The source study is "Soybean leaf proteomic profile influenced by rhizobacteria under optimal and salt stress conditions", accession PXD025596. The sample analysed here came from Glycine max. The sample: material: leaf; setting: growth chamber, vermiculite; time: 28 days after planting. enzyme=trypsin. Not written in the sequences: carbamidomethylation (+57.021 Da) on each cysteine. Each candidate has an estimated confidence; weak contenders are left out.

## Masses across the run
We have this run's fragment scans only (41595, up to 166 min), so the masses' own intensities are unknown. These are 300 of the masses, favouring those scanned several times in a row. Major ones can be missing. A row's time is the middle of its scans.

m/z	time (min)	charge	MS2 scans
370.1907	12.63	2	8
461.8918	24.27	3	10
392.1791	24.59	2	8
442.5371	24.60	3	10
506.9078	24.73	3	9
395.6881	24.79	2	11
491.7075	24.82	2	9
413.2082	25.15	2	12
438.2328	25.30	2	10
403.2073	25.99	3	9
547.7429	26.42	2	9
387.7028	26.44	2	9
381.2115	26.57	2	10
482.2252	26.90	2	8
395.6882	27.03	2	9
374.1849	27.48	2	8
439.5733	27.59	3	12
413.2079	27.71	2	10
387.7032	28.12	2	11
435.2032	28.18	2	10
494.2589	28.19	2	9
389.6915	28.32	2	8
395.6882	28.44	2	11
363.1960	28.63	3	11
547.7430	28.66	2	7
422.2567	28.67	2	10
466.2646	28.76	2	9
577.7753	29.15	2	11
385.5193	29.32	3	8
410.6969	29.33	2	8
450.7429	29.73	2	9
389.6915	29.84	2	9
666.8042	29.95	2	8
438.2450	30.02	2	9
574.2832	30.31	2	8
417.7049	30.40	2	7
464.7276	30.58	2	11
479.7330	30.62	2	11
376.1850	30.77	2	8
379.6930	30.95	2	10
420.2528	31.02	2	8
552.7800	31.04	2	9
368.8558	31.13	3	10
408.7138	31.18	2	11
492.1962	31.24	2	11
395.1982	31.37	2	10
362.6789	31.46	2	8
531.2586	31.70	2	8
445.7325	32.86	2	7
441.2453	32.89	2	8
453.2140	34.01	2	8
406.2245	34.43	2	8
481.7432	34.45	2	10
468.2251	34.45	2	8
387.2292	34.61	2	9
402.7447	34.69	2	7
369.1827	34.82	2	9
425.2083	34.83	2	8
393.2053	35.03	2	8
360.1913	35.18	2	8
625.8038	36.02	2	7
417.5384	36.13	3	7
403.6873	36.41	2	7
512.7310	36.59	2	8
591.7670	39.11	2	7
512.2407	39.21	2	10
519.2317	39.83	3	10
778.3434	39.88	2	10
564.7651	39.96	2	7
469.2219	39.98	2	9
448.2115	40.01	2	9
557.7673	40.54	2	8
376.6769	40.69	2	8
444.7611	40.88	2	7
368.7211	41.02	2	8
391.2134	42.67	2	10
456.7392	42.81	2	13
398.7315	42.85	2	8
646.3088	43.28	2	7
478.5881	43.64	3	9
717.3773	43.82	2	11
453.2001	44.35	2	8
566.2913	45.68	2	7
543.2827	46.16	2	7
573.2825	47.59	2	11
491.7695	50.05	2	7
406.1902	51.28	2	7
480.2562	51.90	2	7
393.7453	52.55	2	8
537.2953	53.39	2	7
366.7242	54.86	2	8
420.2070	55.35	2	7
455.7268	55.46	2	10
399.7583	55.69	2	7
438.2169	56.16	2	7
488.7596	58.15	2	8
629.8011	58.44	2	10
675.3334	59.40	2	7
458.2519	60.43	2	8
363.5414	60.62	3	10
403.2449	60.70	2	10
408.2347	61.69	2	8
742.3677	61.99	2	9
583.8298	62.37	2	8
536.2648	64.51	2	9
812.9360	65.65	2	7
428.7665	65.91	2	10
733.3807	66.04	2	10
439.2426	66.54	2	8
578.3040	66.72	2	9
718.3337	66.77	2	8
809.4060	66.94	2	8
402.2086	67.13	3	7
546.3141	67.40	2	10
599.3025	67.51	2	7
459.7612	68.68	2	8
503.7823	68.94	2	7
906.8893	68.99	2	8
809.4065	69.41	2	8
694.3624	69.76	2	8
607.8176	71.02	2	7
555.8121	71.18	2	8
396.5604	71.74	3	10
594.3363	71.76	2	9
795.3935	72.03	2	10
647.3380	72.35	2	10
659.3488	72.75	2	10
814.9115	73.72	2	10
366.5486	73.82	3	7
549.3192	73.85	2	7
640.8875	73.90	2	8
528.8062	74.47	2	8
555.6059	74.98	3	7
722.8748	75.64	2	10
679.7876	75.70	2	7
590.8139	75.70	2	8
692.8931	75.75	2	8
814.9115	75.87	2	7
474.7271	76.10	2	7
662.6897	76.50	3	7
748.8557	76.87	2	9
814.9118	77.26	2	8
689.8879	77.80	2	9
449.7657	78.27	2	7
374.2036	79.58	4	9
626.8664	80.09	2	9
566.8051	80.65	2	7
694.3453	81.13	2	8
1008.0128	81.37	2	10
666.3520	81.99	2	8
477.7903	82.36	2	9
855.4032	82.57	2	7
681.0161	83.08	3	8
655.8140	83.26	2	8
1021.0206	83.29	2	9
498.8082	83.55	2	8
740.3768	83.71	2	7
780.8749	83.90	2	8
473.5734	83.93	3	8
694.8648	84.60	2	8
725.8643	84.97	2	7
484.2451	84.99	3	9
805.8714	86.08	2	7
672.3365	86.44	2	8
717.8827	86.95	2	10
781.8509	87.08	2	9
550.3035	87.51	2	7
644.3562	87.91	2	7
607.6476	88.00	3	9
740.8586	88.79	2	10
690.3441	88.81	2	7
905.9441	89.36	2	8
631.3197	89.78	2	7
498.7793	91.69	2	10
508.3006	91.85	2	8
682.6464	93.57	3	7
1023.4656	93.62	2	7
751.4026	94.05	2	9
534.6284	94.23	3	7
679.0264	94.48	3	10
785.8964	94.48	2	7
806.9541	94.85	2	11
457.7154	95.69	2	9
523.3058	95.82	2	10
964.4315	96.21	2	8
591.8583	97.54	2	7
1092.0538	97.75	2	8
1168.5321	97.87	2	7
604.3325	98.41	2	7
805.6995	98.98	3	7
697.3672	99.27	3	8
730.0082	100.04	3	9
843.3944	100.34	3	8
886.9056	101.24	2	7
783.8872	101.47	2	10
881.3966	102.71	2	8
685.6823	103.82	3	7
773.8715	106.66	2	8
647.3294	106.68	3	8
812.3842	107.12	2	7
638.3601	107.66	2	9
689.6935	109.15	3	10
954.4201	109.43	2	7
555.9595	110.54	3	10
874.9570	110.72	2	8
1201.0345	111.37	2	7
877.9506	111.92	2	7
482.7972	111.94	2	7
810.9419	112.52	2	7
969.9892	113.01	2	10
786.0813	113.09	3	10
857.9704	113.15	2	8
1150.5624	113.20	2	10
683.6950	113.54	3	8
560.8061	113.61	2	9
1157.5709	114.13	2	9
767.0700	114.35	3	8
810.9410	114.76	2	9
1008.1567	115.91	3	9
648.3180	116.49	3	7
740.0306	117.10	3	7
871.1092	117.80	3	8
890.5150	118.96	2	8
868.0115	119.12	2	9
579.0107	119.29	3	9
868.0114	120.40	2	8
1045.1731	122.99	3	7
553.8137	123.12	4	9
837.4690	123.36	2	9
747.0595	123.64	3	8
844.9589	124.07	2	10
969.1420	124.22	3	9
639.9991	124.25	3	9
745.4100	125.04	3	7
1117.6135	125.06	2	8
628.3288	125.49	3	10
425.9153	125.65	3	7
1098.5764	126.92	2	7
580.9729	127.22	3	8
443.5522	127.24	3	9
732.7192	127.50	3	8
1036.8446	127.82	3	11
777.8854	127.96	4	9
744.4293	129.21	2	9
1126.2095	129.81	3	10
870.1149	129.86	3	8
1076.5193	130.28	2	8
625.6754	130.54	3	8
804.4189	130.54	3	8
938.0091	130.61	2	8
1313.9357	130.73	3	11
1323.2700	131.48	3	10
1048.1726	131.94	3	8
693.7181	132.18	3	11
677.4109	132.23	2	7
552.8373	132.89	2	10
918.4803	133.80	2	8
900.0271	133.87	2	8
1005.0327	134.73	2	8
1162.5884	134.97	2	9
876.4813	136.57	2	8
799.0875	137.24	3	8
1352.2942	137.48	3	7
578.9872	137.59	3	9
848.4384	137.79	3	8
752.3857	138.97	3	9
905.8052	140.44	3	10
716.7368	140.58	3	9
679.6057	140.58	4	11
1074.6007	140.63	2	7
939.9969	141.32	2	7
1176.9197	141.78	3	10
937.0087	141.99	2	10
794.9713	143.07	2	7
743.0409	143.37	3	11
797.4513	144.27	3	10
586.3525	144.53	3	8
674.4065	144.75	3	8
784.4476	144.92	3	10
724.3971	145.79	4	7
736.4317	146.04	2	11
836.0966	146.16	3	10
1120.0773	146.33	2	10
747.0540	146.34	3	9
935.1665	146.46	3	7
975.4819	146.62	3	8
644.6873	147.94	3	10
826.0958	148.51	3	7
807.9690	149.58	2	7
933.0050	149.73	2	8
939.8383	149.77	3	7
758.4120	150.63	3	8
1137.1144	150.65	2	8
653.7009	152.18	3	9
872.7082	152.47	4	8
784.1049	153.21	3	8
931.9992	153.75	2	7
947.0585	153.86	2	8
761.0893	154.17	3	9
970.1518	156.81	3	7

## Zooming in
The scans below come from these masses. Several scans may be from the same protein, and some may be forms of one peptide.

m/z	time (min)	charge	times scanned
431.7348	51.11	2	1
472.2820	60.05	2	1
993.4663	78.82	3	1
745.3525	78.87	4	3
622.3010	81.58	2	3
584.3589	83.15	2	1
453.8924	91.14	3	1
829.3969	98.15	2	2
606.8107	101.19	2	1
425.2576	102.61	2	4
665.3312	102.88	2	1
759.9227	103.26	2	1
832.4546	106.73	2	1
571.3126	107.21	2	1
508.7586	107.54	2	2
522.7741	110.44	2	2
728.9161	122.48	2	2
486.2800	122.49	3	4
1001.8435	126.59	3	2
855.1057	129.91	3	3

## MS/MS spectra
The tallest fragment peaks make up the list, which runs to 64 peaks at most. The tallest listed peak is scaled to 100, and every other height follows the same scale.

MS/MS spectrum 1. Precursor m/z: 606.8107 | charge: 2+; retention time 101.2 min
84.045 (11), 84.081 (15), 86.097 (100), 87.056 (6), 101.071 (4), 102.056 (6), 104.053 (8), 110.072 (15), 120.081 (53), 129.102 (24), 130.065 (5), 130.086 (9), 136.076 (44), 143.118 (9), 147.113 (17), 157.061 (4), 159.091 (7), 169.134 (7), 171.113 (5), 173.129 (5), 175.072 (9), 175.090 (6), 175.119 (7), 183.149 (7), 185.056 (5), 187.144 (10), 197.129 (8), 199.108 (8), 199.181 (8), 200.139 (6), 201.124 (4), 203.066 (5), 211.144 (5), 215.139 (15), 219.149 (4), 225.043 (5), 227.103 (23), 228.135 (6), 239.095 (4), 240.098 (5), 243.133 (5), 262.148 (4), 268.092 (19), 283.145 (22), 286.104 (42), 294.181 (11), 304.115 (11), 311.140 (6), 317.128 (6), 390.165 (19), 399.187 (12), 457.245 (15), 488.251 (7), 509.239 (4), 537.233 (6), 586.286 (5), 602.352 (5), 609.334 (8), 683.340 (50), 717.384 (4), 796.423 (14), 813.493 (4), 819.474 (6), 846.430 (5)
Peptide call: DSTLIPEYFK (0.99)
Source protein: NADH:ubiquinone oxidoreductase intermediate-associated protein 30 domain-containing protein (LOC100500578, K7KQJ6)
Fragment ions: 84.045 Imm-E-H2O | 84.081 Imm-K-NH3 | 86.097 Imm-L/I | 102.056 Imm-E | 120.081 Imm-F | 129.102 y1-H2O | 130.086 y1-NH3 | 136.076 Imm-Y | 147.113 y1 | 175.072 a2 | 183.149 int IP-CO | 185.056 b2-H2O | 187.144 int TL-CO | 197.129 int TL-H2O | 199.108 int PE-CO | 203.066 b2 | 211.144 int IP | 215.139 int TL | 227.103 int PE | 283.145 int YF-CO | 286.104 b3-H2O | 294.181 y2 | 304.115 b3 | 311.140 int YF | 390.165 int PEY | 399.187 b4-H2O | 457.245 y3 | 537.233 int PEYF | 586.286 y4 | 683.340 y5 | 796.423 y6

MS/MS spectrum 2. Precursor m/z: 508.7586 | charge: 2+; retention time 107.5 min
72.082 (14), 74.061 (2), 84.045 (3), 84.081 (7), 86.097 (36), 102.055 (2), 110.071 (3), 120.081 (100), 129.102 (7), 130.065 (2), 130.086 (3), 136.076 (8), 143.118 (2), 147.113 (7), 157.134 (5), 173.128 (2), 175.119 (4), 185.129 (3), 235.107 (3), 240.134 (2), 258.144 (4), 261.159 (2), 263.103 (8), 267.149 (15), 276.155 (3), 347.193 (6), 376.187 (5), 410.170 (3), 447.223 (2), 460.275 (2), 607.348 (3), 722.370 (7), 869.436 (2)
Peptide call: FFDFLAEK (0.99)
Source protein: a variant or close relative of NADH:ubiquinone oxidoreductase intermediate-associated protein 30 domain-containing protein (LOC100500578, K7KQJ6)
Fragment ions: 84.045 Imm-E-H2O | 84.081 Imm-K-NH3 | 86.097 Imm-L/I | 102.055 Imm-E | 120.081 Imm-F | 129.102 y1-H2O | 130.086 y1-NH3 | 147.113 y1 | 157.134 int LA-CO | 185.129 int LA | 235.107 int FD-CO | 258.144 y2-H2O | 261.159 int FL | 263.103 int FD | 267.149 a2 | 276.155 y2 | 347.193 y3 | 376.187 int DFL | 410.170 b3 | 447.223 int DFLA | 460.275 y4 | 607.348 y5 | 722.370 y6 | 869.436 y7

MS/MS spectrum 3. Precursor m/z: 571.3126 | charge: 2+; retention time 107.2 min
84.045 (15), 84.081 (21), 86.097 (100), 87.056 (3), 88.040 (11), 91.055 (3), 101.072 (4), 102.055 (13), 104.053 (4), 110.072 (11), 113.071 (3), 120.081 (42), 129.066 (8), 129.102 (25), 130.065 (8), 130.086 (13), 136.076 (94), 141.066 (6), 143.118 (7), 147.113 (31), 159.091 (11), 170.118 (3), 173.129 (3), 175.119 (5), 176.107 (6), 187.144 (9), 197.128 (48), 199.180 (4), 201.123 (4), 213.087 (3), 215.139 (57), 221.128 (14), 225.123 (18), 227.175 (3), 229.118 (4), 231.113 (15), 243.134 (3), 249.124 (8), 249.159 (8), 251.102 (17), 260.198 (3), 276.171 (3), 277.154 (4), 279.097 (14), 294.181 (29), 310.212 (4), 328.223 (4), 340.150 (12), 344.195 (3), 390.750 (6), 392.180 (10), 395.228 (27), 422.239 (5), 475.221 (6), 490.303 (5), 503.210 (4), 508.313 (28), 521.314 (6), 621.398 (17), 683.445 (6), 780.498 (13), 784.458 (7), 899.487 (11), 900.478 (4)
Peptide call: ELDYILTFK (0.99)
Source protein: NADH:ubiquinone oxidoreductase intermediate-associated protein 30 domain-containing protein (LOC100500578, K7KQJ6)
Fragment ions: 84.045 Imm-E-H2O | 84.081 Imm-K-NH3 | 86.097 Imm-L/I | 88.040 Imm-D | 102.055 a1 | 120.081 Imm-F | 129.102 y1-H2O | 130.086 y1-NH3 | 136.076 Imm-Y | 147.113 y1 | 199.180 int IL-CO | 201.123 int LD-CO | 215.139 a2 | 221.128 int TF-CO | 225.123 b2-H2O | 227.175 int IL | 229.118 int LD | 231.113 int TF-H2O | 243.134 b2 | 249.124 int TF | 251.102 int DY-CO | 276.171 y2-H2O | 277.154 y2-NH3 | 279.097 int DY | 294.181 y2 | 310.212 int ILT-H2O | 328.223 int ILT | 340.150 b3-H2O | 392.180 int LDY | 395.228 y3 | 490.303 y4-H2O | 503.210 b4-H2O | 508.313 y4 | 621.398 y5 | 784.458 y6 | 899.487 y7

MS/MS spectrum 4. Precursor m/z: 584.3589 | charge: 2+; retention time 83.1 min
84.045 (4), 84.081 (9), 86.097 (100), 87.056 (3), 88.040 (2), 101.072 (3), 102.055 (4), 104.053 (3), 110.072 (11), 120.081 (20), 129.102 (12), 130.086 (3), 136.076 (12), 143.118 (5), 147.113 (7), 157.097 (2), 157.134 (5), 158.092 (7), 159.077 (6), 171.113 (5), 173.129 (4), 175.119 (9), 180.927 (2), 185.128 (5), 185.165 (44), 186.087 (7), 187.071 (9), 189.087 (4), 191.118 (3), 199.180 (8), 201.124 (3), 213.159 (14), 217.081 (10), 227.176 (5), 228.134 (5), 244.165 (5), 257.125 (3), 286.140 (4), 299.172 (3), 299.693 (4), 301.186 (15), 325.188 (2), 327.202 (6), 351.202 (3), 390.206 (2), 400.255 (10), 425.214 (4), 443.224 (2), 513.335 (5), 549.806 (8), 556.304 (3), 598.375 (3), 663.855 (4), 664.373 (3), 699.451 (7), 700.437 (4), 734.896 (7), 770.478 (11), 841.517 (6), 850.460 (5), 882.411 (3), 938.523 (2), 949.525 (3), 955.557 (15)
Peptide call: VINAASVIVGPK (0.99)
Source protein: NADH:ubiquinone oxidoreductase intermediate-associated protein 30 domain-containing protein (LOC100500578, K7KQJ6)
Fragment ions: 84.081 Imm-K-NH3 | 86.097 Imm-L/I | 87.056 Imm-N | 129.102 y1-H2O | 130.086 y1-NH3 | 147.113 y1 | 157.097 int VG | 158.092 int NA-CO | 159.077 int AS | 185.165 a2 | 186.087 int NA | 213.159 b2 | 228.134 int IN | 244.165 y2 | 257.125 int NAA | 299.172 int INA | 301.186 y3 | 327.202 b3 | 400.255 y4 | 513.335 y5 | 556.304 b6 | 770.478 y8 | 841.517 y9 | 938.523 y10-NH3 | 955.557 y10

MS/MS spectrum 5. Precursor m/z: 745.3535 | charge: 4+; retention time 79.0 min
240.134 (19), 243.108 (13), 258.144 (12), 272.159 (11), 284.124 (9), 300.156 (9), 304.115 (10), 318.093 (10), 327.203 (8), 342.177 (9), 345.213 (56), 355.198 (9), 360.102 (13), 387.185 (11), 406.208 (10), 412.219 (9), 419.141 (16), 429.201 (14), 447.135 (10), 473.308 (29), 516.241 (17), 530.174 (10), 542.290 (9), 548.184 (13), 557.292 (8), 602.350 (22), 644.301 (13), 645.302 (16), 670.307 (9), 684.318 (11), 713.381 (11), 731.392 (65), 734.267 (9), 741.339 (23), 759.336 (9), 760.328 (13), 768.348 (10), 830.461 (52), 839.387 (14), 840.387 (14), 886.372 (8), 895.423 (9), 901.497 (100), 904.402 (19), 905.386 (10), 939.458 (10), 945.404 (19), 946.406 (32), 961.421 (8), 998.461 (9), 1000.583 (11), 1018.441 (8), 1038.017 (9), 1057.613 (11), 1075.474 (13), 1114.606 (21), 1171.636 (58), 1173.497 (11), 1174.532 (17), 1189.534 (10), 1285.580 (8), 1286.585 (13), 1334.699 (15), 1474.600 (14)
Peptide call: AVTSDDEWGPEKEEAYGGGVAVEEKPTK (0.90)
Source protein: Plastid lipid-associated protein/fibrillin conserved domain-containing protein (LOC100806895, I1MFL4)
Fragment ions: 240.134 int EK-H2O | 258.144 int EK | 272.159 b3 | 284.124 int GPE | 300.156 int AVE | 304.115 int TSD | 318.093 int SDD | 327.203 y3-H2O | 345.213 y3 | 355.198 int PEK | 360.102 int DDE | 387.185 int EKE | 412.219 int GPEK | 419.141 int TSDD | 429.201 int AVEE | 447.135 int SDDE | 473.308 y4 | 602.350 y5 | 684.318 int PEKEEA | 713.381 y6-H2O | 731.392 y6 | 830.461 y7 | 901.497 y8 | 961.421 b18 2+ | 1038.017 y20 2+ | 1114.606 y11 | 1171.636 y12 | 1334.699 y13

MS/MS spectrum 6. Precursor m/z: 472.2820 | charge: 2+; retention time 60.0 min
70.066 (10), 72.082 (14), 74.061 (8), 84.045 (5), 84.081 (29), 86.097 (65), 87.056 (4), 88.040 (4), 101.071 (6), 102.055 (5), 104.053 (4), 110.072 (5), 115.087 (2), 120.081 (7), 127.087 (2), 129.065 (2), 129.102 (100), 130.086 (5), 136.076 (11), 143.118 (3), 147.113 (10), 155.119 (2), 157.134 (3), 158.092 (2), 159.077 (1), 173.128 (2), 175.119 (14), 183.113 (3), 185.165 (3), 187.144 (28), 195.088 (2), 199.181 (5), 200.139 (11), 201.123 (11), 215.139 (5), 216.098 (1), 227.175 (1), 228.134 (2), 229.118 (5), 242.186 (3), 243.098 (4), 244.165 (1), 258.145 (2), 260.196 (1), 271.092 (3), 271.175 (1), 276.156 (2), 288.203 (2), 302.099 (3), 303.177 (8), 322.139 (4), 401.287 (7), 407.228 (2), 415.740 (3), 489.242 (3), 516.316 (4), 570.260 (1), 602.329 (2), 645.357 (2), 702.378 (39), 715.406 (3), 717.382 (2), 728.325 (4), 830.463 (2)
Peptide call: LKGEDLLR (0.99)
Source protein: NADH:ubiquinone oxidoreductase intermediate-associated protein 30 domain-containing protein (LOC100500578, K7KQJ6)
Fragment ions: 84.045 Imm-E-H2O | 84.081 Imm-K-NH3 | 86.097 Imm-L/I | 88.040 Imm-D | 102.055 Imm-E | 158.092 y1-NH3 | 175.119 y1 | 242.186 b2 | 271.175 y2-NH3 | 288.203 y2 | 302.099 int GED | 401.287 y3 | 407.228 y7-NH3 2+ | 415.740 y7 2+ | 516.316 y4 | 645.357 y5 | 702.378 y6

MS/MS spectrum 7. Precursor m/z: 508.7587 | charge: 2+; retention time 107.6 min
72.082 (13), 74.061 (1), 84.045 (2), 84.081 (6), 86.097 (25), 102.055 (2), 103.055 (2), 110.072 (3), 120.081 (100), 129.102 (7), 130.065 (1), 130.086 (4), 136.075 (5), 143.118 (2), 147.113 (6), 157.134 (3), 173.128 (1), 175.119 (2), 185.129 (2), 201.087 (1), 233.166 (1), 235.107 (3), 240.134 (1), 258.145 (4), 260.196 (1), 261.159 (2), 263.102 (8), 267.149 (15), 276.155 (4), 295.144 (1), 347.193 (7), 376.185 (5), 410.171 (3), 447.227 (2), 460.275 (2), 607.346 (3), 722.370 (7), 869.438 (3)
Same precursor as scan 2 and at about the same time. The peaks in common include that scan's b3, y1, y2, y3, y4, y5, y6 and y7.
Peptide call: FFDFLAEK (0.99)
Source protein: a variant or close relative of NADH:ubiquinone oxidoreductase intermediate-associated protein 30 domain-containing protein (LOC100500578, K7KQJ6)
Fragment ions: 84.045 Imm-E-H2O | 84.081 Imm-K-NH3 | 86.097 Imm-L/I | 102.055 Imm-E | 120.081 Imm-F | 129.102 y1-H2O | 130.086 y1-NH3 | 147.113 y1 | 157.134 int LA-CO | 185.129 int LA | 201.087 int AE | 233.166 int FL-CO | 235.107 int FD-CO | 258.145 y2-H2O | 261.159 int FL | 263.102 int FD | 267.149 a2 | 276.155 y2 | 295.144 b2 | 347.193 y3 | 376.185 int DFL | 410.171 b3 | 447.227 int DFLA | 460.275 y4 | 607.346 y5 | 722.370 y6 | 869.438 y7

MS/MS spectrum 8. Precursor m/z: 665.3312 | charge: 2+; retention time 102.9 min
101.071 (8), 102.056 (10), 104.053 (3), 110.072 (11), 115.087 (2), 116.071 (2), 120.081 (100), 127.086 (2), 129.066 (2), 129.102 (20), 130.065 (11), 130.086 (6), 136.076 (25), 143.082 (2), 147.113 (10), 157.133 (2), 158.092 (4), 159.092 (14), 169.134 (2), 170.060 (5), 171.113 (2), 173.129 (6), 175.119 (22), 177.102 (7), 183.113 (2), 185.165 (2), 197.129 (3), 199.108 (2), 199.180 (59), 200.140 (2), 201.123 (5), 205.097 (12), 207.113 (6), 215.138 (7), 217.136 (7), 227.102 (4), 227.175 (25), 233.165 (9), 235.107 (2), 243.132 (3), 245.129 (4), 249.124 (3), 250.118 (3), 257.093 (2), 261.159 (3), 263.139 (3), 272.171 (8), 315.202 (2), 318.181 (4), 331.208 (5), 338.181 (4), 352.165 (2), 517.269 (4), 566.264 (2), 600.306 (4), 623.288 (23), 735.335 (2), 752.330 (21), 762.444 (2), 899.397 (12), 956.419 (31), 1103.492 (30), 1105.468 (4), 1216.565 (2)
Peptide call: LLFGFEGNNYR (0.99)
Source protein: NADH:ubiquinone oxidoreductase intermediate-associated protein 30 domain-containing protein (LOC100500578, K7KQJ6)
Fragment ions: 102.056 Imm-E | 120.081 Imm-F | 136.076 Imm-Y | 158.092 y1-NH3 | 175.119 y1 | 177.102 int FG-CO | 199.180 a2 | 205.097 int FG | 227.175 b2 | 233.165 int LF-CO | 261.159 int LF | 318.181 int LFG | 338.181 y2 | 352.165 int FGF | 566.264 y4 | 623.288 y5 | 752.330 y6 | 899.397 y7 | 956.419 y8 | 1103.492 y9 | 1216.565 y10

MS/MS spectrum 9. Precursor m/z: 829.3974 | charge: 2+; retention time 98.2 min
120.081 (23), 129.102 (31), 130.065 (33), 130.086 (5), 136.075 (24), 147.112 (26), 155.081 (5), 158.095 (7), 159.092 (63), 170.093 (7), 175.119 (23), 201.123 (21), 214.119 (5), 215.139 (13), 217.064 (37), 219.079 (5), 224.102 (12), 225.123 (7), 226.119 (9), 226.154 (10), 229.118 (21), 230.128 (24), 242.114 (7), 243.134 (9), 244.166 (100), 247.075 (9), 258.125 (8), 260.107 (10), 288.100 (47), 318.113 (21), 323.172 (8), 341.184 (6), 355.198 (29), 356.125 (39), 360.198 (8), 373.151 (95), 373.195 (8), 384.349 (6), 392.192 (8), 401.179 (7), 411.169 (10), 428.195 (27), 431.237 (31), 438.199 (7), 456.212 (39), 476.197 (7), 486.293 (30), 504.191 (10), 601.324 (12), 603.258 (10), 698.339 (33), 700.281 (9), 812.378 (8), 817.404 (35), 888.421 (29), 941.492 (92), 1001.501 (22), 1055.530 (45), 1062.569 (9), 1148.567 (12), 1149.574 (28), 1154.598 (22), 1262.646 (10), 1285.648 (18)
Peptide call: WADMVNPGSVDIEPK (0.99)
Source protein: Chlorophyll a-b binding protein, chloroplastic (LOC100812066, I1MHH7)
Fragment ions: 129.102 y1-H2O | 130.086 y1-NH3 | 147.112 y1 | 155.081 int PG | 159.092 Imm-W | 201.123 int DI-CO | 214.119 int VN | 215.139 int IE-CO | 219.079 int DM-CO | 224.102 int PGS-H2O | 225.123 int IE-H2O | 226.154 y2-H2O | 229.118 int DI | 230.128 a2 | 242.114 int PGS | 243.134 int IE | 244.166 y2 | 247.075 int DM | 258.125 b2 | 318.113 int ADM | 341.184 int PGSV | 355.198 y3-H2O | 373.151 b3 | 456.212 int PGSVD | 476.197 a4 | 486.293 y4 | 504.191 b4 | 601.324 y5 | 603.258 b5 | 700.281 b6-NH3 | 941.492 y9 | 1055.530 y10 | 1154.598 y11 | 1285.648 y12

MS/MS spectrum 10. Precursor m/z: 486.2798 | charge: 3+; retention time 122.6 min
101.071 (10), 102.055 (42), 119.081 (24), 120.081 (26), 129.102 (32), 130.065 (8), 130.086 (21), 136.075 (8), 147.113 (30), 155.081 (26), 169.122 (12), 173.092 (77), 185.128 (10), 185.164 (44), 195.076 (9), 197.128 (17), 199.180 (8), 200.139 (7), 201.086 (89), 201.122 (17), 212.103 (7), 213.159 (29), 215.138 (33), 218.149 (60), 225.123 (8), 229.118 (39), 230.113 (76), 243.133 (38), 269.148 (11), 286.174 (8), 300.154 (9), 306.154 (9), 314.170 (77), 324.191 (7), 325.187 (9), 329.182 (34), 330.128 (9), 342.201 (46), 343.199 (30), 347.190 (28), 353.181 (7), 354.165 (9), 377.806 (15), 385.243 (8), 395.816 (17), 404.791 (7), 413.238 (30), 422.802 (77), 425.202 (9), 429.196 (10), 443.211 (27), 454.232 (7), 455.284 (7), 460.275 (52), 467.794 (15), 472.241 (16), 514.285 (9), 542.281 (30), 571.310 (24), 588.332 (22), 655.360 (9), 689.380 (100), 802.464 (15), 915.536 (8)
Peptide call: AEIVELITQLEAK (0.99)
Source protein: Plastid lipid-associated protein/fibrillin conserved domain-containing protein (LOC100806895, I1MFL4)
Fragment ions: 101.071 Imm-Q | 102.055 Imm-E | 129.102 y1-H2O | 130.086 y1-NH3 | 147.113 y1 | 173.092 a2 | 185.164 int IV-CO | 197.128 int IT-H2O | 200.139 y2-H2O | 201.086 b2 | 201.122 y2-NH3 | 212.103 int TQ-H2O | 213.159 int IV | 215.138 int IT | 218.149 y2 | 225.123 int EI-H2O | 229.118 int VE | 230.113 int TQ | 243.133 int EI | 286.174 a3 | 314.170 b3 | 324.191 int EIV-H2O | 325.187 int ITQ-H2O | 329.182 y3-H2O | 342.201 int EIV | 343.199 int ITQ | 347.190 y3 | 385.243 a4 | 413.238 b4 | 455.284 int IVEL | 460.275 y4 | 472.241 int TQLE | 514.285 y9-NH3 2+ | 542.281 b5 | 571.310 y5-NH3 | 588.332 y5 | 655.360 b6 | 689.380 y6 | 802.464 y7

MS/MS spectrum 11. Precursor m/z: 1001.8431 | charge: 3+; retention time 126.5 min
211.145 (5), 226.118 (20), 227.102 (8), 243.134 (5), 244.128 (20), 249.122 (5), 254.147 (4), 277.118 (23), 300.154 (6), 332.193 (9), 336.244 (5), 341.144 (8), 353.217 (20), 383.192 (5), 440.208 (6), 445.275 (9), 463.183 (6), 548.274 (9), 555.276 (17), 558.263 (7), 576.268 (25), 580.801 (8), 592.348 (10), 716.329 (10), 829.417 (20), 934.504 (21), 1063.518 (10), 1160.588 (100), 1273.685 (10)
Peptide call: FEEGIIGTPQLTDSLEIPENVEFLGQK (0.90)
Source protein: Plastid lipid-associated protein/fibrillin conserved domain-containing protein (LOC100806895, I1MFL4)
Fragment ions: 211.145 int IP | 226.118 int PQ | 227.102 int PE | 243.134 int LE | 249.122 a2 | 277.118 b2 | 300.154 int EGI | 332.193 y3 | 341.144 int PEN | 445.275 y4 | 463.183 b4 | 548.274 a5 | 555.276 int PQLTD | 558.263 b5-H2O | 576.268 b5 | 580.801 y10 2+ | 592.348 y5 | 716.329 int PENVEF | 829.417 b8-H2O | 934.504 y8 | 1160.588 y10 | 1273.685 y11

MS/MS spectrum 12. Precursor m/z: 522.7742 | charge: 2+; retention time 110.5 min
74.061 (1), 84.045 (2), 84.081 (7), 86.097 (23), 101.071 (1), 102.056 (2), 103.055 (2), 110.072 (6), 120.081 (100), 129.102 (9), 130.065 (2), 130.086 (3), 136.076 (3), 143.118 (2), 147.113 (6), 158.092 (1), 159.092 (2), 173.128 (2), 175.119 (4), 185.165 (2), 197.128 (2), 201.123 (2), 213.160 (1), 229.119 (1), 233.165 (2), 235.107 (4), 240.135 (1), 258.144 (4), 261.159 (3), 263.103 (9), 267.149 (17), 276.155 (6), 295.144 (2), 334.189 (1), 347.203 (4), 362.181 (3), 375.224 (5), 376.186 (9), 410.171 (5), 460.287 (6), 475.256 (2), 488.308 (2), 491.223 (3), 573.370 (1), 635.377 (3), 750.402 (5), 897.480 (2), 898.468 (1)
Peptide call: FFDFLVEK (0.99)
Source protein: NADH:ubiquinone oxidoreductase intermediate-associated protein 30 domain-containing protein (LOC100500578, K7KQJ6)
Fragment ions: 84.045 Imm-E-H2O | 84.081 Imm-K-NH3 | 86.097 Imm-L/I | 102.056 Imm-E | 120.081 Imm-F | 129.102 y1-H2O | 130.086 y1-NH3 | 147.113 y1 | 185.165 int LV-CO | 201.123 int VE-CO | 213.160 int LV | 229.119 int VE | 233.165 int FL-CO | 235.107 int FD-CO | 258.144 y2-H2O | 261.159 int FL | 263.103 int FD | 267.149 a2 | 276.155 y2 | 295.144 b2 | 375.224 y3 | 376.186 int DFL | 410.171 b3 | 475.256 int DFLV | 488.308 y4 | 635.377 y5 | 750.402 y6

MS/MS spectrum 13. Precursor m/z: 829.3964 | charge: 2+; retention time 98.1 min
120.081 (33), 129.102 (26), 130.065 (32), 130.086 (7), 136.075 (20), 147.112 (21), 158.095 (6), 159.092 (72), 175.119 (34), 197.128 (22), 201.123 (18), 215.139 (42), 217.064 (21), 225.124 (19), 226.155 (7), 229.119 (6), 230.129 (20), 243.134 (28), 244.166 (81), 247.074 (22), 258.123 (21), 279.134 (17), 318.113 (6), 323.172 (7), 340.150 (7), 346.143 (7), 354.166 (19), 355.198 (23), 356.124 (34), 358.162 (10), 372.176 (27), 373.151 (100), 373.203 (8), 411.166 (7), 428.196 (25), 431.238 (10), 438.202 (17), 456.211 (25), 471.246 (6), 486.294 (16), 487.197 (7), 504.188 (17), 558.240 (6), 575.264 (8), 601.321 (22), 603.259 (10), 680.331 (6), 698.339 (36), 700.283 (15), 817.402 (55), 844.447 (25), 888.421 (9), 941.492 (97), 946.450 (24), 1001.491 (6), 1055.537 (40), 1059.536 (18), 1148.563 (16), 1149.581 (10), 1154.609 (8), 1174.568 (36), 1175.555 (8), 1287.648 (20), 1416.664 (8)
Same precursor as scan 9 and at about the same time. The peaks in common include that scan's b5, y1, y2, y4, y5, y9, y10 and y11.
Peptide call: WADMVNPGSVDIEPK (0.99)
Source protein: Chlorophyll a-b binding protein, chloroplastic (LOC100812066, I1MHH7)
Fragment ions: 129.102 y1-H2O | 130.086 y1-NH3 | 147.112 y1 | 159.092 Imm-W | 201.123 int DI-CO | 215.139 int IE-CO | 225.124 int IE-H2O | 226.155 y2-H2O | 229.119 int DI | 230.129 a2 | 243.134 int IE | 244.166 y2 | 247.074 int DM | 258.123 b2 | 318.113 int ADM | 340.150 int DIE-H2O | 346.143 int DMV | 355.198 y3-H2O | 358.162 int DIE | 373.151 b3 | 373.203 y3 | 456.211 int PGSVD | 471.246 y9 2+ | 486.294 y4 | 504.188 b4 | 575.264 a5 | 601.321 y5 | 603.259 b5 | 700.283 b6-NH3 | 844.447 y8 | 941.492 y9 | 1055.537 y10 | 1154.609 y11

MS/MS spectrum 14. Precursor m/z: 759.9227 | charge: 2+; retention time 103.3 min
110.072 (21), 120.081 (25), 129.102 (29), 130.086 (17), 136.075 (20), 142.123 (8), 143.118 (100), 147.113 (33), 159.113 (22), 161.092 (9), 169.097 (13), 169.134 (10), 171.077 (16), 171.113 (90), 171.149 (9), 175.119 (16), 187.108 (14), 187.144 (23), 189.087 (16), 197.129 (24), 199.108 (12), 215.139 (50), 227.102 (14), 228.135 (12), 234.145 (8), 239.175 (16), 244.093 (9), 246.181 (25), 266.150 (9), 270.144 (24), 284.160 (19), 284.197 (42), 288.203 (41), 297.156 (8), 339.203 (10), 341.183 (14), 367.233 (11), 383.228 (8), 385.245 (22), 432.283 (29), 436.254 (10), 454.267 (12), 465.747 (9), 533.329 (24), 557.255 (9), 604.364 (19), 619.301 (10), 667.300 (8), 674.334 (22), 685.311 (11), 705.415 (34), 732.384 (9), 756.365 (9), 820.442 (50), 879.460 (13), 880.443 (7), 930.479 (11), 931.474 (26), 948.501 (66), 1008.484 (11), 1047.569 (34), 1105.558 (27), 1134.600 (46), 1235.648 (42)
Peptide call: GILTSVQDTATSVVK (0.99)
Source protein: Plastid lipid-associated protein/fibrillin conserved domain-containing protein (LOC100806895, I1MFL4)
Fragment ions: 129.102 y1-H2O | 130.086 y1-NH3 | 143.118 a2 | 147.113 y1 | 159.113 int SV-CO | 161.092 int TS-CO | 169.097 int SV-H2O | 171.077 int TS-H2O | 171.113 b2 | 187.108 int SV | 187.144 int LT-CO | 189.087 int TS | 197.129 int LT-H2O | 215.139 int LT | 228.135 int VQ | 244.093 int QD | 246.181 y2 | 284.197 b3 | 367.233 b4-H2O | 385.245 b4 | 432.283 y4 | 454.267 b5-H2O | 465.747 y9-H2O 2+ | 533.329 y5 | 604.364 y6 | 705.415 y7 | 820.442 y8 | 931.474 y9-NH3 | 948.501 y9 | 1047.569 y10 | 1134.600 y11 | 1235.648 y12

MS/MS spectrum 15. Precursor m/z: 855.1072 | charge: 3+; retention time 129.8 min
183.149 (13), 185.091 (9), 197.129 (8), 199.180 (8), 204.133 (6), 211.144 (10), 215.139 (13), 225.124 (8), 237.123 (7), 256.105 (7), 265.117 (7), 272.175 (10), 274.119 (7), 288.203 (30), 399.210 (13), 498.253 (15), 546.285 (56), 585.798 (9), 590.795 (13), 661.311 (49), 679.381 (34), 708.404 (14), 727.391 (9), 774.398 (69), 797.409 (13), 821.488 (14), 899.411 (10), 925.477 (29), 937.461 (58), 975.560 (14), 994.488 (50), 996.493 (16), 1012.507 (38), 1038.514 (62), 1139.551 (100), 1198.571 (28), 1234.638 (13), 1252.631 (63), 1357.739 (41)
Peptide call: IPISNSNAQSWLLTTYLDEELR (0.99)
Source protein: Plastid lipid-associated protein/fibrillin conserved domain-containing protein (LOC100806895, I1MFL4)
Fragment ions: 183.149 a2 | 197.129 int LT-H2O | 211.144 b2 | 215.139 int LT | 237.123 int TY-CO | 256.105 int SW-H2O | 265.117 int TY | 274.119 int SW | 288.203 y2 | 546.285 y4 | 661.311 y5 | 774.398 y6 | 797.409 b8 | 925.477 b9 | 937.461 y7 | 994.488 b10-H2O | 1012.507 b10 | 1038.514 y8 | 1139.551 y9 | 1198.571 b11 | 1234.638 y10-H2O | 1252.631 y10

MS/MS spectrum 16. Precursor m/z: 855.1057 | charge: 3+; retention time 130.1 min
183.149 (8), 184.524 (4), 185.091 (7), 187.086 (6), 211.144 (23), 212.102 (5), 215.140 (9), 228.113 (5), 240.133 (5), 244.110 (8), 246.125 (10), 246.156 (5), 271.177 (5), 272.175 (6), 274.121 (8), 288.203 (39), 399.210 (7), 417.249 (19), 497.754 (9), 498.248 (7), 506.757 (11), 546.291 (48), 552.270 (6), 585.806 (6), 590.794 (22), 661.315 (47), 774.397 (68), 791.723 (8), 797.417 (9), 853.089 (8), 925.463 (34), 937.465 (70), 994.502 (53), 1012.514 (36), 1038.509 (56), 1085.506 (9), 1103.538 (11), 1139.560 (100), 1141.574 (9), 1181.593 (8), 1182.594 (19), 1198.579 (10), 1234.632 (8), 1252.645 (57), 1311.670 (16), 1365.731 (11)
Same precursor as scan 15 and at about the same time. The peaks in common include that scan's y2, y4, y5, y6, y7, y8, y9 and y10.
Peptide call: IPISNSNAQSWLLTTYLDEELR (0.99)
Source protein: Plastid lipid-associated protein/fibrillin conserved domain-containing protein (LOC100806895, I1MFL4)
Fragment ions: 183.149 a2 | 211.144 b2 | 215.140 int LT | 246.125 int SW-CO | 271.177 y2-NH3 | 274.121 int SW | 288.203 y2 | 417.249 y3 | 546.291 y4 | 661.315 y5 | 774.397 y6 | 797.417 b8 | 925.463 b9 | 937.465 y7 | 994.502 b10-H2O | 1012.514 b10 | 1038.509 y8 | 1139.560 y9 | 1198.579 b11 | 1234.632 y10-H2O | 1252.645 y10 | 1311.670 b12 | 1365.731 y11

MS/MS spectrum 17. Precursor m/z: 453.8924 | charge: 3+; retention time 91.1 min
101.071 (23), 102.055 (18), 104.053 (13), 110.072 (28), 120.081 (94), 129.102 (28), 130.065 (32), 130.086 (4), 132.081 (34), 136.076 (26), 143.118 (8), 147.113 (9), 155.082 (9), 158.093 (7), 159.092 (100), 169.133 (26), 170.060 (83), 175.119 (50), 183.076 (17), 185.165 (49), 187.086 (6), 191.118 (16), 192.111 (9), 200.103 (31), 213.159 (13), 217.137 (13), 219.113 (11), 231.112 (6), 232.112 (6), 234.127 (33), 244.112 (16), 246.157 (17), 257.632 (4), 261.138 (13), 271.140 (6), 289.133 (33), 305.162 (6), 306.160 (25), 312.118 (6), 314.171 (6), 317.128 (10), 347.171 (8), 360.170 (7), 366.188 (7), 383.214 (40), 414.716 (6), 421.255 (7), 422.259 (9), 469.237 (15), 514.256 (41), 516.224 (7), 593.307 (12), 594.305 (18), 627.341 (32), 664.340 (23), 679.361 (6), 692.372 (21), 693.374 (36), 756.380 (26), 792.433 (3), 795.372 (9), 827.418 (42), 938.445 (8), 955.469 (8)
Peptide call: WFAQAELMHAR (0.99)
Source protein: Chlorophyll a-b binding protein, chloroplastic (LOC100812066, I1MHH7)
Fragment ions: 101.071 Imm-Q | 102.055 Imm-E | 104.053 Imm-M | 110.072 Imm-H | 120.081 Imm-F | 158.093 y1-NH3 | 159.092 Imm-W | 175.119 y1 | 191.118 int FA-CO | 192.111 y3 2+ | 200.103 int AQ | 219.113 int FA | 246.157 y2 | 257.632 y4 2+ | 271.140 int AQA | 306.160 a2 | 314.171 y5 2+ | 347.171 int FAQ | 366.188 y3-NH3 | 383.214 y3 | 469.237 y8-H2O 2+ | 514.256 y4 | 516.224 b4-NH3 | 627.341 y5 | 756.380 y6 | 827.418 y7 | 938.445 y8-NH3 | 955.469 y8

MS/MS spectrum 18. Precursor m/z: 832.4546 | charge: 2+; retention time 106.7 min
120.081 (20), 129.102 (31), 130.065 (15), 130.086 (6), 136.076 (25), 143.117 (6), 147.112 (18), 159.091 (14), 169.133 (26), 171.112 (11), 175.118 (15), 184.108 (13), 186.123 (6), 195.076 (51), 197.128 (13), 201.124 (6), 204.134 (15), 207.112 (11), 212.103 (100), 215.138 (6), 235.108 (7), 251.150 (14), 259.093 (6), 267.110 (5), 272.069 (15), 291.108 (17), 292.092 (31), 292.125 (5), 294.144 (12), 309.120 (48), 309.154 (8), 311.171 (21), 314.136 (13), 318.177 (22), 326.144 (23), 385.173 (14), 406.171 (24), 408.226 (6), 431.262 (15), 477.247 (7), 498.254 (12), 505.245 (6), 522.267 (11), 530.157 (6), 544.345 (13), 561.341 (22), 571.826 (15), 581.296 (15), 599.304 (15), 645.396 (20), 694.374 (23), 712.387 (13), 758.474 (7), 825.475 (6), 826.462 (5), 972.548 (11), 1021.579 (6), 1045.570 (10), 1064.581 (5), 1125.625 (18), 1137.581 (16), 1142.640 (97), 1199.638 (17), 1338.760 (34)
Peptide call: NPNPVPTDALTLLNGK (0.99)
Source protein: Plastid lipid-associated protein/fibrillin conserved domain-containing protein (LOC100806895, I1MFL4)
Fragment ions: 129.102 y1-H2O | 130.086 y1-NH3 | 147.112 y1 | 169.133 int PV-CO | 184.108 a2 | 186.123 y2-H2O | 195.076 b2-NH3 | 197.128 int PV | 204.134 y2 | 212.103 b2 | 215.138 int LT | 309.120 b3-NH3 | 309.154 int PNP | 311.171 int NPV | 314.136 int PTD | 318.177 y3 | 326.144 b3 | 385.173 int PTDA | 406.171 b4-NH3 | 408.226 int PNPV | 431.262 y4 | 498.254 int PTDAL | 505.245 b5-NH3 | 522.267 b5 | 544.345 y5 | 571.826 y11 2+ | 581.296 int PVPTDA | 599.304 int PTDALT | 645.396 y6 | 758.474 y7 | 1125.625 y11-NH3 | 1142.640 y11 | 1338.760 y13

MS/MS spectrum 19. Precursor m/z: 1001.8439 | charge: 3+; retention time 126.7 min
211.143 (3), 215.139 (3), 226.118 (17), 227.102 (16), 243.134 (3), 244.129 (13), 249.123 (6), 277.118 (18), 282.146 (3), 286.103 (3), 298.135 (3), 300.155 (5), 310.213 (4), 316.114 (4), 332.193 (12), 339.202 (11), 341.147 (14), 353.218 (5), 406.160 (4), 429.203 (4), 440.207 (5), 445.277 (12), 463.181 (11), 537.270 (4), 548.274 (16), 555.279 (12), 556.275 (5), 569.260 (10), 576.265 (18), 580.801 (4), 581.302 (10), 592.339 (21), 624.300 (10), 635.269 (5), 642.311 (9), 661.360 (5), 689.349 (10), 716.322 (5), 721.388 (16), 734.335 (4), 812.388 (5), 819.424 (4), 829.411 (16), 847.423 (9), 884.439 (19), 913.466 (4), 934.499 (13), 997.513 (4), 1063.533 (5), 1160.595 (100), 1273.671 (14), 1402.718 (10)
The same precursor as scan 11 and at about the same time. The peaks in common include that scan's b5, y3, y4, y5, y8, y10, y10 2+ and y11.
Peptide call: FEEGIIGTPQLTDSLEIPENVEFLGQK (0.99)
Source protein: Plastid lipid-associated protein/fibrillin conserved domain-containing protein (LOC100806895, I1MFL4)
Fragment ions: 211.143 int IP | 215.139 int LT | 226.118 int PQ | 227.102 int PE | 243.134 int LE | 249.123 a2 | 277.118 b2 | 282.146 int EGI-H2O | 300.155 int EGI | 316.114 int EEG | 332.193 y3 | 339.202 int PQL | 341.147 int PEN | 406.160 b3 | 445.277 y4 | 463.181 b4 | 548.274 a5 | 555.279 int PQLTD | 576.265 b5 | 580.801 y10 2+ | 592.339 y5 | 642.311 int PQLTDS | 689.349 b6 | 716.322 int PENVEF | 721.388 y6 | 819.424 a8 | 829.411 b8-H2O | 847.423 b8 | 934.499 y8 | 1063.533 y9 | 1160.595 y10 | 1273.671 y11 | 1402.718 y12

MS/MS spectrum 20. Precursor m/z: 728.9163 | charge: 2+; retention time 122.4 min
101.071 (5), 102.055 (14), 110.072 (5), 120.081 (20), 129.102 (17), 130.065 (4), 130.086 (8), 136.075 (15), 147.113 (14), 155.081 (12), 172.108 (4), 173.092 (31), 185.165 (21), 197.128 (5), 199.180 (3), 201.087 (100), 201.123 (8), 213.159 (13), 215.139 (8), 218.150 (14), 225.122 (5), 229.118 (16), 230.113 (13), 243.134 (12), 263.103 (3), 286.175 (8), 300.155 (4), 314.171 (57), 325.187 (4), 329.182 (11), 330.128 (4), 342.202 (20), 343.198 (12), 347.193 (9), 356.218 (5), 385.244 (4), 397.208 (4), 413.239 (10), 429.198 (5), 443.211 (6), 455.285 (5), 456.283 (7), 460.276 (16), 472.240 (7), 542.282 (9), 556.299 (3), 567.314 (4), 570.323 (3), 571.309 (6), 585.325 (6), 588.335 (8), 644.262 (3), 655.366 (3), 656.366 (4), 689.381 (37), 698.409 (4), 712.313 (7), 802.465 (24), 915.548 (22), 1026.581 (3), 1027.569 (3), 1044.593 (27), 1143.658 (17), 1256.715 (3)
Same neutral mass as scan 10, in a different charge state and at about the same time. Recurring here: that scan's b6, y1, y2, y3, y4, y5, y6 and y7.
Peptide call: AEIVELITQLEAK (0.99)
Source protein: Plastid lipid-associated protein/fibrillin conserved domain-containing protein (LOC100806895, I1MFL4)
Fragment ions: 101.071 Imm-Q | 102.055 Imm-E | 129.102 y1-H2O | 130.086 y1-NH3 | 147.113 y1 | 173.092 a2 | 185.165 int IV-CO | 197.128 int IT-H2O | 201.087 b2 | 201.123 y2-NH3 | 213.159 int IV | 215.139 int IT | 218.150 y2 | 225.122 int EI-H2O | 229.118 int VE | 230.113 int TQ | 243.134 int EI | 286.175 a3 | 314.171 b3 | 325.187 int ITQ-H2O | 329.182 y3-H2O | 342.202 int EIV | 343.198 int ITQ | 347.193 y3 | 356.218 int ELI | 385.244 a4 | 413.239 b4 | 455.285 int IVEL | 456.283 int LITQ | 460.276 y4 | 472.240 int TQLE | 542.282 b5 | 570.323 y5-H2O | 571.309 y5-NH3 | 588.335 y5 | 655.366 b6 | 689.381 y6 | 802.465 y7 | 915.548 y8 | 1026.581 y9-H2O | 1027.569 y9-NH3 | 1044.593 y9 | 1143.658 y10

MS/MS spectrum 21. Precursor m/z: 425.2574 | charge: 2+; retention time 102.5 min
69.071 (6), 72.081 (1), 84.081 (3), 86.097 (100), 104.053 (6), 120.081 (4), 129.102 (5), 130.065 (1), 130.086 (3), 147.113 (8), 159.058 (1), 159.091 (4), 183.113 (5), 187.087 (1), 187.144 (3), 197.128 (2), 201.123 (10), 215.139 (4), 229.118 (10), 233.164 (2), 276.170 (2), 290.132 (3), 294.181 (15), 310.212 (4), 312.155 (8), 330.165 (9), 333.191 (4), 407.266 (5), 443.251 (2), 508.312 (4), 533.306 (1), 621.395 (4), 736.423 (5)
Peptide call: IDLTLFK (0.95)
Source protein: Plastid lipid-associated protein/fibrillin conserved domain-containing protein (LOC100806895, I1MFL4)
Fragment ions: 84.081 Imm-K-NH3 | 86.097 Imm-L/I | 120.081 Imm-F | 129.102 y1-H2O | 130.086 y1-NH3 | 147.113 y1 | 187.144 int LT-CO | 197.128 int LT-H2O | 201.123 a2 | 215.139 int LT | 229.118 b2 | 276.170 y2-H2O | 294.181 y2 | 312.155 int DLT-H2O | 330.165 int DLT | 407.266 y3 | 443.251 b4 | 508.312 y4 | 621.395 y5 | 736.423 y6

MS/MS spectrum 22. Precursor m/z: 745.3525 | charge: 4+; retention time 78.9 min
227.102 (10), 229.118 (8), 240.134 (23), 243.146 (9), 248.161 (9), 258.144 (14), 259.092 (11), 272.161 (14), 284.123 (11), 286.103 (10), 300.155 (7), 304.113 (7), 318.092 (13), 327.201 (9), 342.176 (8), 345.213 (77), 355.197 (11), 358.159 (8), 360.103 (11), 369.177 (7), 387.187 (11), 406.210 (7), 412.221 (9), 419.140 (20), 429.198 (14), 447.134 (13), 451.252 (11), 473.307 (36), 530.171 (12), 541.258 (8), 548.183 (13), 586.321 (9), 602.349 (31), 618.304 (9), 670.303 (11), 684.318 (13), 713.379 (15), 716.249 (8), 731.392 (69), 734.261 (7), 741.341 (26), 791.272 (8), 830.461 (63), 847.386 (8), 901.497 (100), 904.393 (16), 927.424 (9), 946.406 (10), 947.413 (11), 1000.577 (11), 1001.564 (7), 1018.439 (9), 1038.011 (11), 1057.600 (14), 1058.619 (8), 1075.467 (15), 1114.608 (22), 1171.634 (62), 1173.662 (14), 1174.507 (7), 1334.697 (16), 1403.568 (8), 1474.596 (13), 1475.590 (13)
The same precursor as scan 5 and at about the same time. The peaks in common include that scan's y5, y6, y7, y8, y11, y12, y13 and y20 2+.
Peptide call: AVTSDDEWGPEKEEAYGGGVAVEEKPTK (0.98)
Source protein: Plastid lipid-associated protein/fibrillin conserved domain-containing protein (LOC100806895, I1MFL4)
Fragment ions: 227.102 int PE | 229.118 int VE | 240.134 int EK-H2O | 248.161 y2 | 258.144 int EK | 259.092 int EE | 272.161 b3 | 284.123 int GPE | 286.103 int TSD-H2O | 300.155 int AVE | 304.113 int TSD | 318.092 int SDD | 327.201 y3-H2O | 345.213 y3 | 355.197 int PEK | 358.159 int VEE | 360.103 int DDE | 369.177 int EKE-H2O | 387.187 int EKE | 412.221 int GPEK | 419.140 int TSDD | 429.198 int AVEE | 447.134 int SDDE | 451.252 y8 2+ | 473.307 y4 | 586.321 y12 2+ | 602.349 y5 | 684.318 int PEKEEA | 713.379 y6-H2O | 731.392 y6 | 830.461 y7 | 901.497 y8 | 904.393 b16 2+ | 1000.577 y9 | 1038.011 y20 2+ | 1057.600 y10 | 1114.608 y11 | 1171.634 y12 | 1334.697 y13

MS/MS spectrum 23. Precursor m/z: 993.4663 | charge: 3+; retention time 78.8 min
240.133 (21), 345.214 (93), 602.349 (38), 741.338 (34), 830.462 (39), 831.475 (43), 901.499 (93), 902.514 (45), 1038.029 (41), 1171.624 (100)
The same neutral mass as scan 22, at another charge and at about the same time. Shared peaks include that scan's y3, y5, y7, y8, y12 and y20 2+.
Peptide call: AVTSDDEWGPEKEEAYGGGVAVEEKPTK (0.60)
Source protein: Plastid lipid-associated protein/fibrillin conserved domain-containing protein (LOC100806895, I1MFL4), if the peptide is right
Fragment ions: 345.214 y3 | 602.349 y5 | 830.462 y7 | 901.499 y8 | 1038.029 y20 2+ | 1171.624 y12

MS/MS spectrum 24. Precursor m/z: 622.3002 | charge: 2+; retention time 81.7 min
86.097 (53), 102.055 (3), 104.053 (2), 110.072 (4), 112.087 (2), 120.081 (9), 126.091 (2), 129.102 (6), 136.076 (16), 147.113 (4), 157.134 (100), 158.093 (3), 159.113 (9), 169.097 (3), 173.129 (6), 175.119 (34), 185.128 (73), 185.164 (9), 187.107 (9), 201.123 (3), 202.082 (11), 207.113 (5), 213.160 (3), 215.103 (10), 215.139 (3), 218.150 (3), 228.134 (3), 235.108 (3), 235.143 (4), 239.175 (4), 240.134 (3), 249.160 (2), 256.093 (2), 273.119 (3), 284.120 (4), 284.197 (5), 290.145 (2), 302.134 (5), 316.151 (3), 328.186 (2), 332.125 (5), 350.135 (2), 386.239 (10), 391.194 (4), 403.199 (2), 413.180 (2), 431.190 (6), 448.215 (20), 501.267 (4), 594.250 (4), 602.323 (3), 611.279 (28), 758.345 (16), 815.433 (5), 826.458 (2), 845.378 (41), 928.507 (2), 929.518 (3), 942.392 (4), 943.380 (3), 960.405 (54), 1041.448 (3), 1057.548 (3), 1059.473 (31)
Peptide call: ALVDSFYGTDR (0.99)
Source protein: Plastid lipid-associated protein/fibrillin conserved domain-containing protein (LOC100806895, I1MFL4)
Fragment ions: 86.097 Imm-L/I | 112.087 Imm-R-NH3 | 120.081 Imm-F | 136.076 Imm-Y | 157.134 a2 | 158.093 y1-NH3 | 175.119 y1 | 185.128 b2 | 185.164 int LV-CO | 187.107 int VD-CO | 207.113 int SF-CO | 213.160 int LV | 215.103 int VD | 235.108 int SF | 273.119 y2-NH3 | 284.197 b3 | 290.145 y2 | 302.134 int VDS | 328.186 int LVD | 332.125 int DSF-H2O | 350.135 int DSF | 391.194 y3 | 431.190 y4-NH3 | 448.215 y4 | 594.250 y5-NH3 | 611.279 y5 | 758.345 y6 | 845.378 y7 | 942.392 y8-H2O | 943.380 y8-NH3 | 960.405 y8 | 1059.473 y9

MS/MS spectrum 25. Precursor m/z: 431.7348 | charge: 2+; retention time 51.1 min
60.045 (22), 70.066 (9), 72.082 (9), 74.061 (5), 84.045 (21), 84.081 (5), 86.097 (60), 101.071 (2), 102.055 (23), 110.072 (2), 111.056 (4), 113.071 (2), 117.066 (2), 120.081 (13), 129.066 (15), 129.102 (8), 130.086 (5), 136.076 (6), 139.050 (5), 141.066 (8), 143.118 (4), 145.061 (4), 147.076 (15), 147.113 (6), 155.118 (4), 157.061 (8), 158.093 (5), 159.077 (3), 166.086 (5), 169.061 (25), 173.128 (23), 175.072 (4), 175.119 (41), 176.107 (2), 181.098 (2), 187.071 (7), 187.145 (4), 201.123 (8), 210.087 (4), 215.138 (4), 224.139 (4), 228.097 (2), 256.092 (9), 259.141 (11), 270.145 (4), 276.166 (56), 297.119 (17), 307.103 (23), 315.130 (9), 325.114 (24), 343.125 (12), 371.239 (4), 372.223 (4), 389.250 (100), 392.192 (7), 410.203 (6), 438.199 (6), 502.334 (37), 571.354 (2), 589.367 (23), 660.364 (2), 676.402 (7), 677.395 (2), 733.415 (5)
Peptide call: EGSSLLTR (0.99)
Source protein: Plastid lipid-associated protein/fibrillin conserved domain-containing protein (LOC100806895, I1MFL4)
Fragment ions: 60.045 Imm-S | 74.061 Imm-T | 84.045 Imm-E-H2O | 86.097 Imm-L/I | 102.055 a1 | 117.066 int GS-CO | 145.061 int GS | 147.076 int SS-CO | 157.061 int SS-H2O | 158.093 y1-NH3 | 159.077 a2 | 169.061 b2-H2O | 173.128 int SL-CO | 175.072 int SS | 175.119 y1 | 187.071 b2 | 187.145 int LT-CO | 201.123 int SL | 215.138 int LT | 256.092 b3-H2O | 259.141 y2-NH3 | 276.166 y2 | 343.125 b4-H2O | 371.239 y3-H2O | 372.223 y3-NH3 | 389.250 y3 | 502.334 y4 | 571.354 y5-H2O | 589.367 y5 | 676.402 y6 | 733.415 y7

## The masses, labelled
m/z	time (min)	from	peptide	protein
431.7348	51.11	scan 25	EGSSLLTR	Plastid lipid-associated protein/fibrillin conserved domain-containing protein (I1MFL4)
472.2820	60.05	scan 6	LKGEDLLR	NADH:ubiquinone oxidoreductase intermediate-associated protein 30 domain-containing protein (K7KQJ6)
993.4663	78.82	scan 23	AVTSDDEWGPEKEEAYGGGVAVEEKPTK (uncertain)	Plastid lipid-associated protein/fibrillin conserved domain-containing protein (I1MFL4), if the peptide is right
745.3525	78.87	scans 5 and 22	AVTSDDEWGPEKEEAYGGGVAVEEKPTK	Plastid lipid-associated protein/fibrillin conserved domain-containing protein (I1MFL4)
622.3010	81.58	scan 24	ALVDSFYGTDR	Plastid lipid-associated protein/fibrillin conserved domain-containing protein (I1MFL4)
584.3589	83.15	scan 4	VINAASVIVGPK	NADH:ubiquinone oxidoreductase intermediate-associated protein 30 domain-containing protein (K7KQJ6)
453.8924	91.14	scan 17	WFAQAELMHAR	Chlorophyll a-b binding protein, chloroplastic (I1MHH7)
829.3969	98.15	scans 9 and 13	WADMVNPGSVDIEPK	Chlorophyll a-b binding protein, chloroplastic (I1MHH7)
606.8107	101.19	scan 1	DSTLIPEYFK	NADH:ubiquinone oxidoreductase intermediate-associated protein 30 domain-containing protein (K7KQJ6)
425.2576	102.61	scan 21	IDLTLFK	Plastid lipid-associated protein/fibrillin conserved domain-containing protein (I1MFL4)
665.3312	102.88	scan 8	LLFGFEGNNYR	NADH:ubiquinone oxidoreductase intermediate-associated protein 30 domain-containing protein (K7KQJ6)
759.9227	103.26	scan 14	GILTSVQDTATSVVK	Plastid lipid-associated protein/fibrillin conserved domain-containing protein (I1MFL4)
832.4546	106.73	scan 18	NPNPVPTDALTLLNGK	Plastid lipid-associated protein/fibrillin conserved domain-containing protein (I1MFL4)
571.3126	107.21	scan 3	ELDYILTFK	NADH:ubiquinone oxidoreductase intermediate-associated protein 30 domain-containing protein (K7KQJ6)
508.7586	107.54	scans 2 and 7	FFDFLAEK	a variant or close relative of NADH:ubiquinone oxidoreductase intermediate-associated protein 30 domain-containing protein (K7KQJ6)
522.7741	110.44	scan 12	FFDFLVEK	NADH:ubiquinone oxidoreductase intermediate-associated protein 30 domain-containing protein (K7KQJ6)
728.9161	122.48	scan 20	AEIVELITQLEAK	Plastid lipid-associated protein/fibrillin conserved domain-containing protein (I1MFL4)
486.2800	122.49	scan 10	AEIVELITQLEAK	Plastid lipid-associated protein/fibrillin conserved domain-containing protein (I1MFL4)
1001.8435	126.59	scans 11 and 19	FEEGIIGTPQLTDSLEIPENVEFLGQK	Plastid lipid-associated protein/fibrillin conserved domain-containing protein (I1MFL4)
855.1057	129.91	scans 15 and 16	IPISNSNAQSWLLTTYLDEELR	Plastid lipid-associated protein/fibrillin conserved domain-containing protein (I1MFL4)

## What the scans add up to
- Scans 1, 2, 3, 4, 6, 7, 8 and 12: 7 peptides of NADH:ubiquinone oxidoreductase intermediate-associated protein 30 domain-containing protein (LOC100500578, K7KQJ6) or of its close relatives.
- Scans 5, 10, 11, 14, 15, 16, 18, 19, 20, 21, 22, 24 and 25: 9 peptides of Plastid lipid-associated protein/fibrillin conserved domain-containing protein (LOC100806895, I1MFL4). These scans cover residues 47-74, 85-95, 105-133, 205-253, 263-284 and 299-306 of its 306 residues. Scan 23 may belong here too.
- Scans 9, 13 and 17: 2 peptides of Chlorophyll a-b binding protein, chloroplastic (LOC100812066, I1MHH7). These scans cover residues 93-103 and 160-174 of its 260 residues.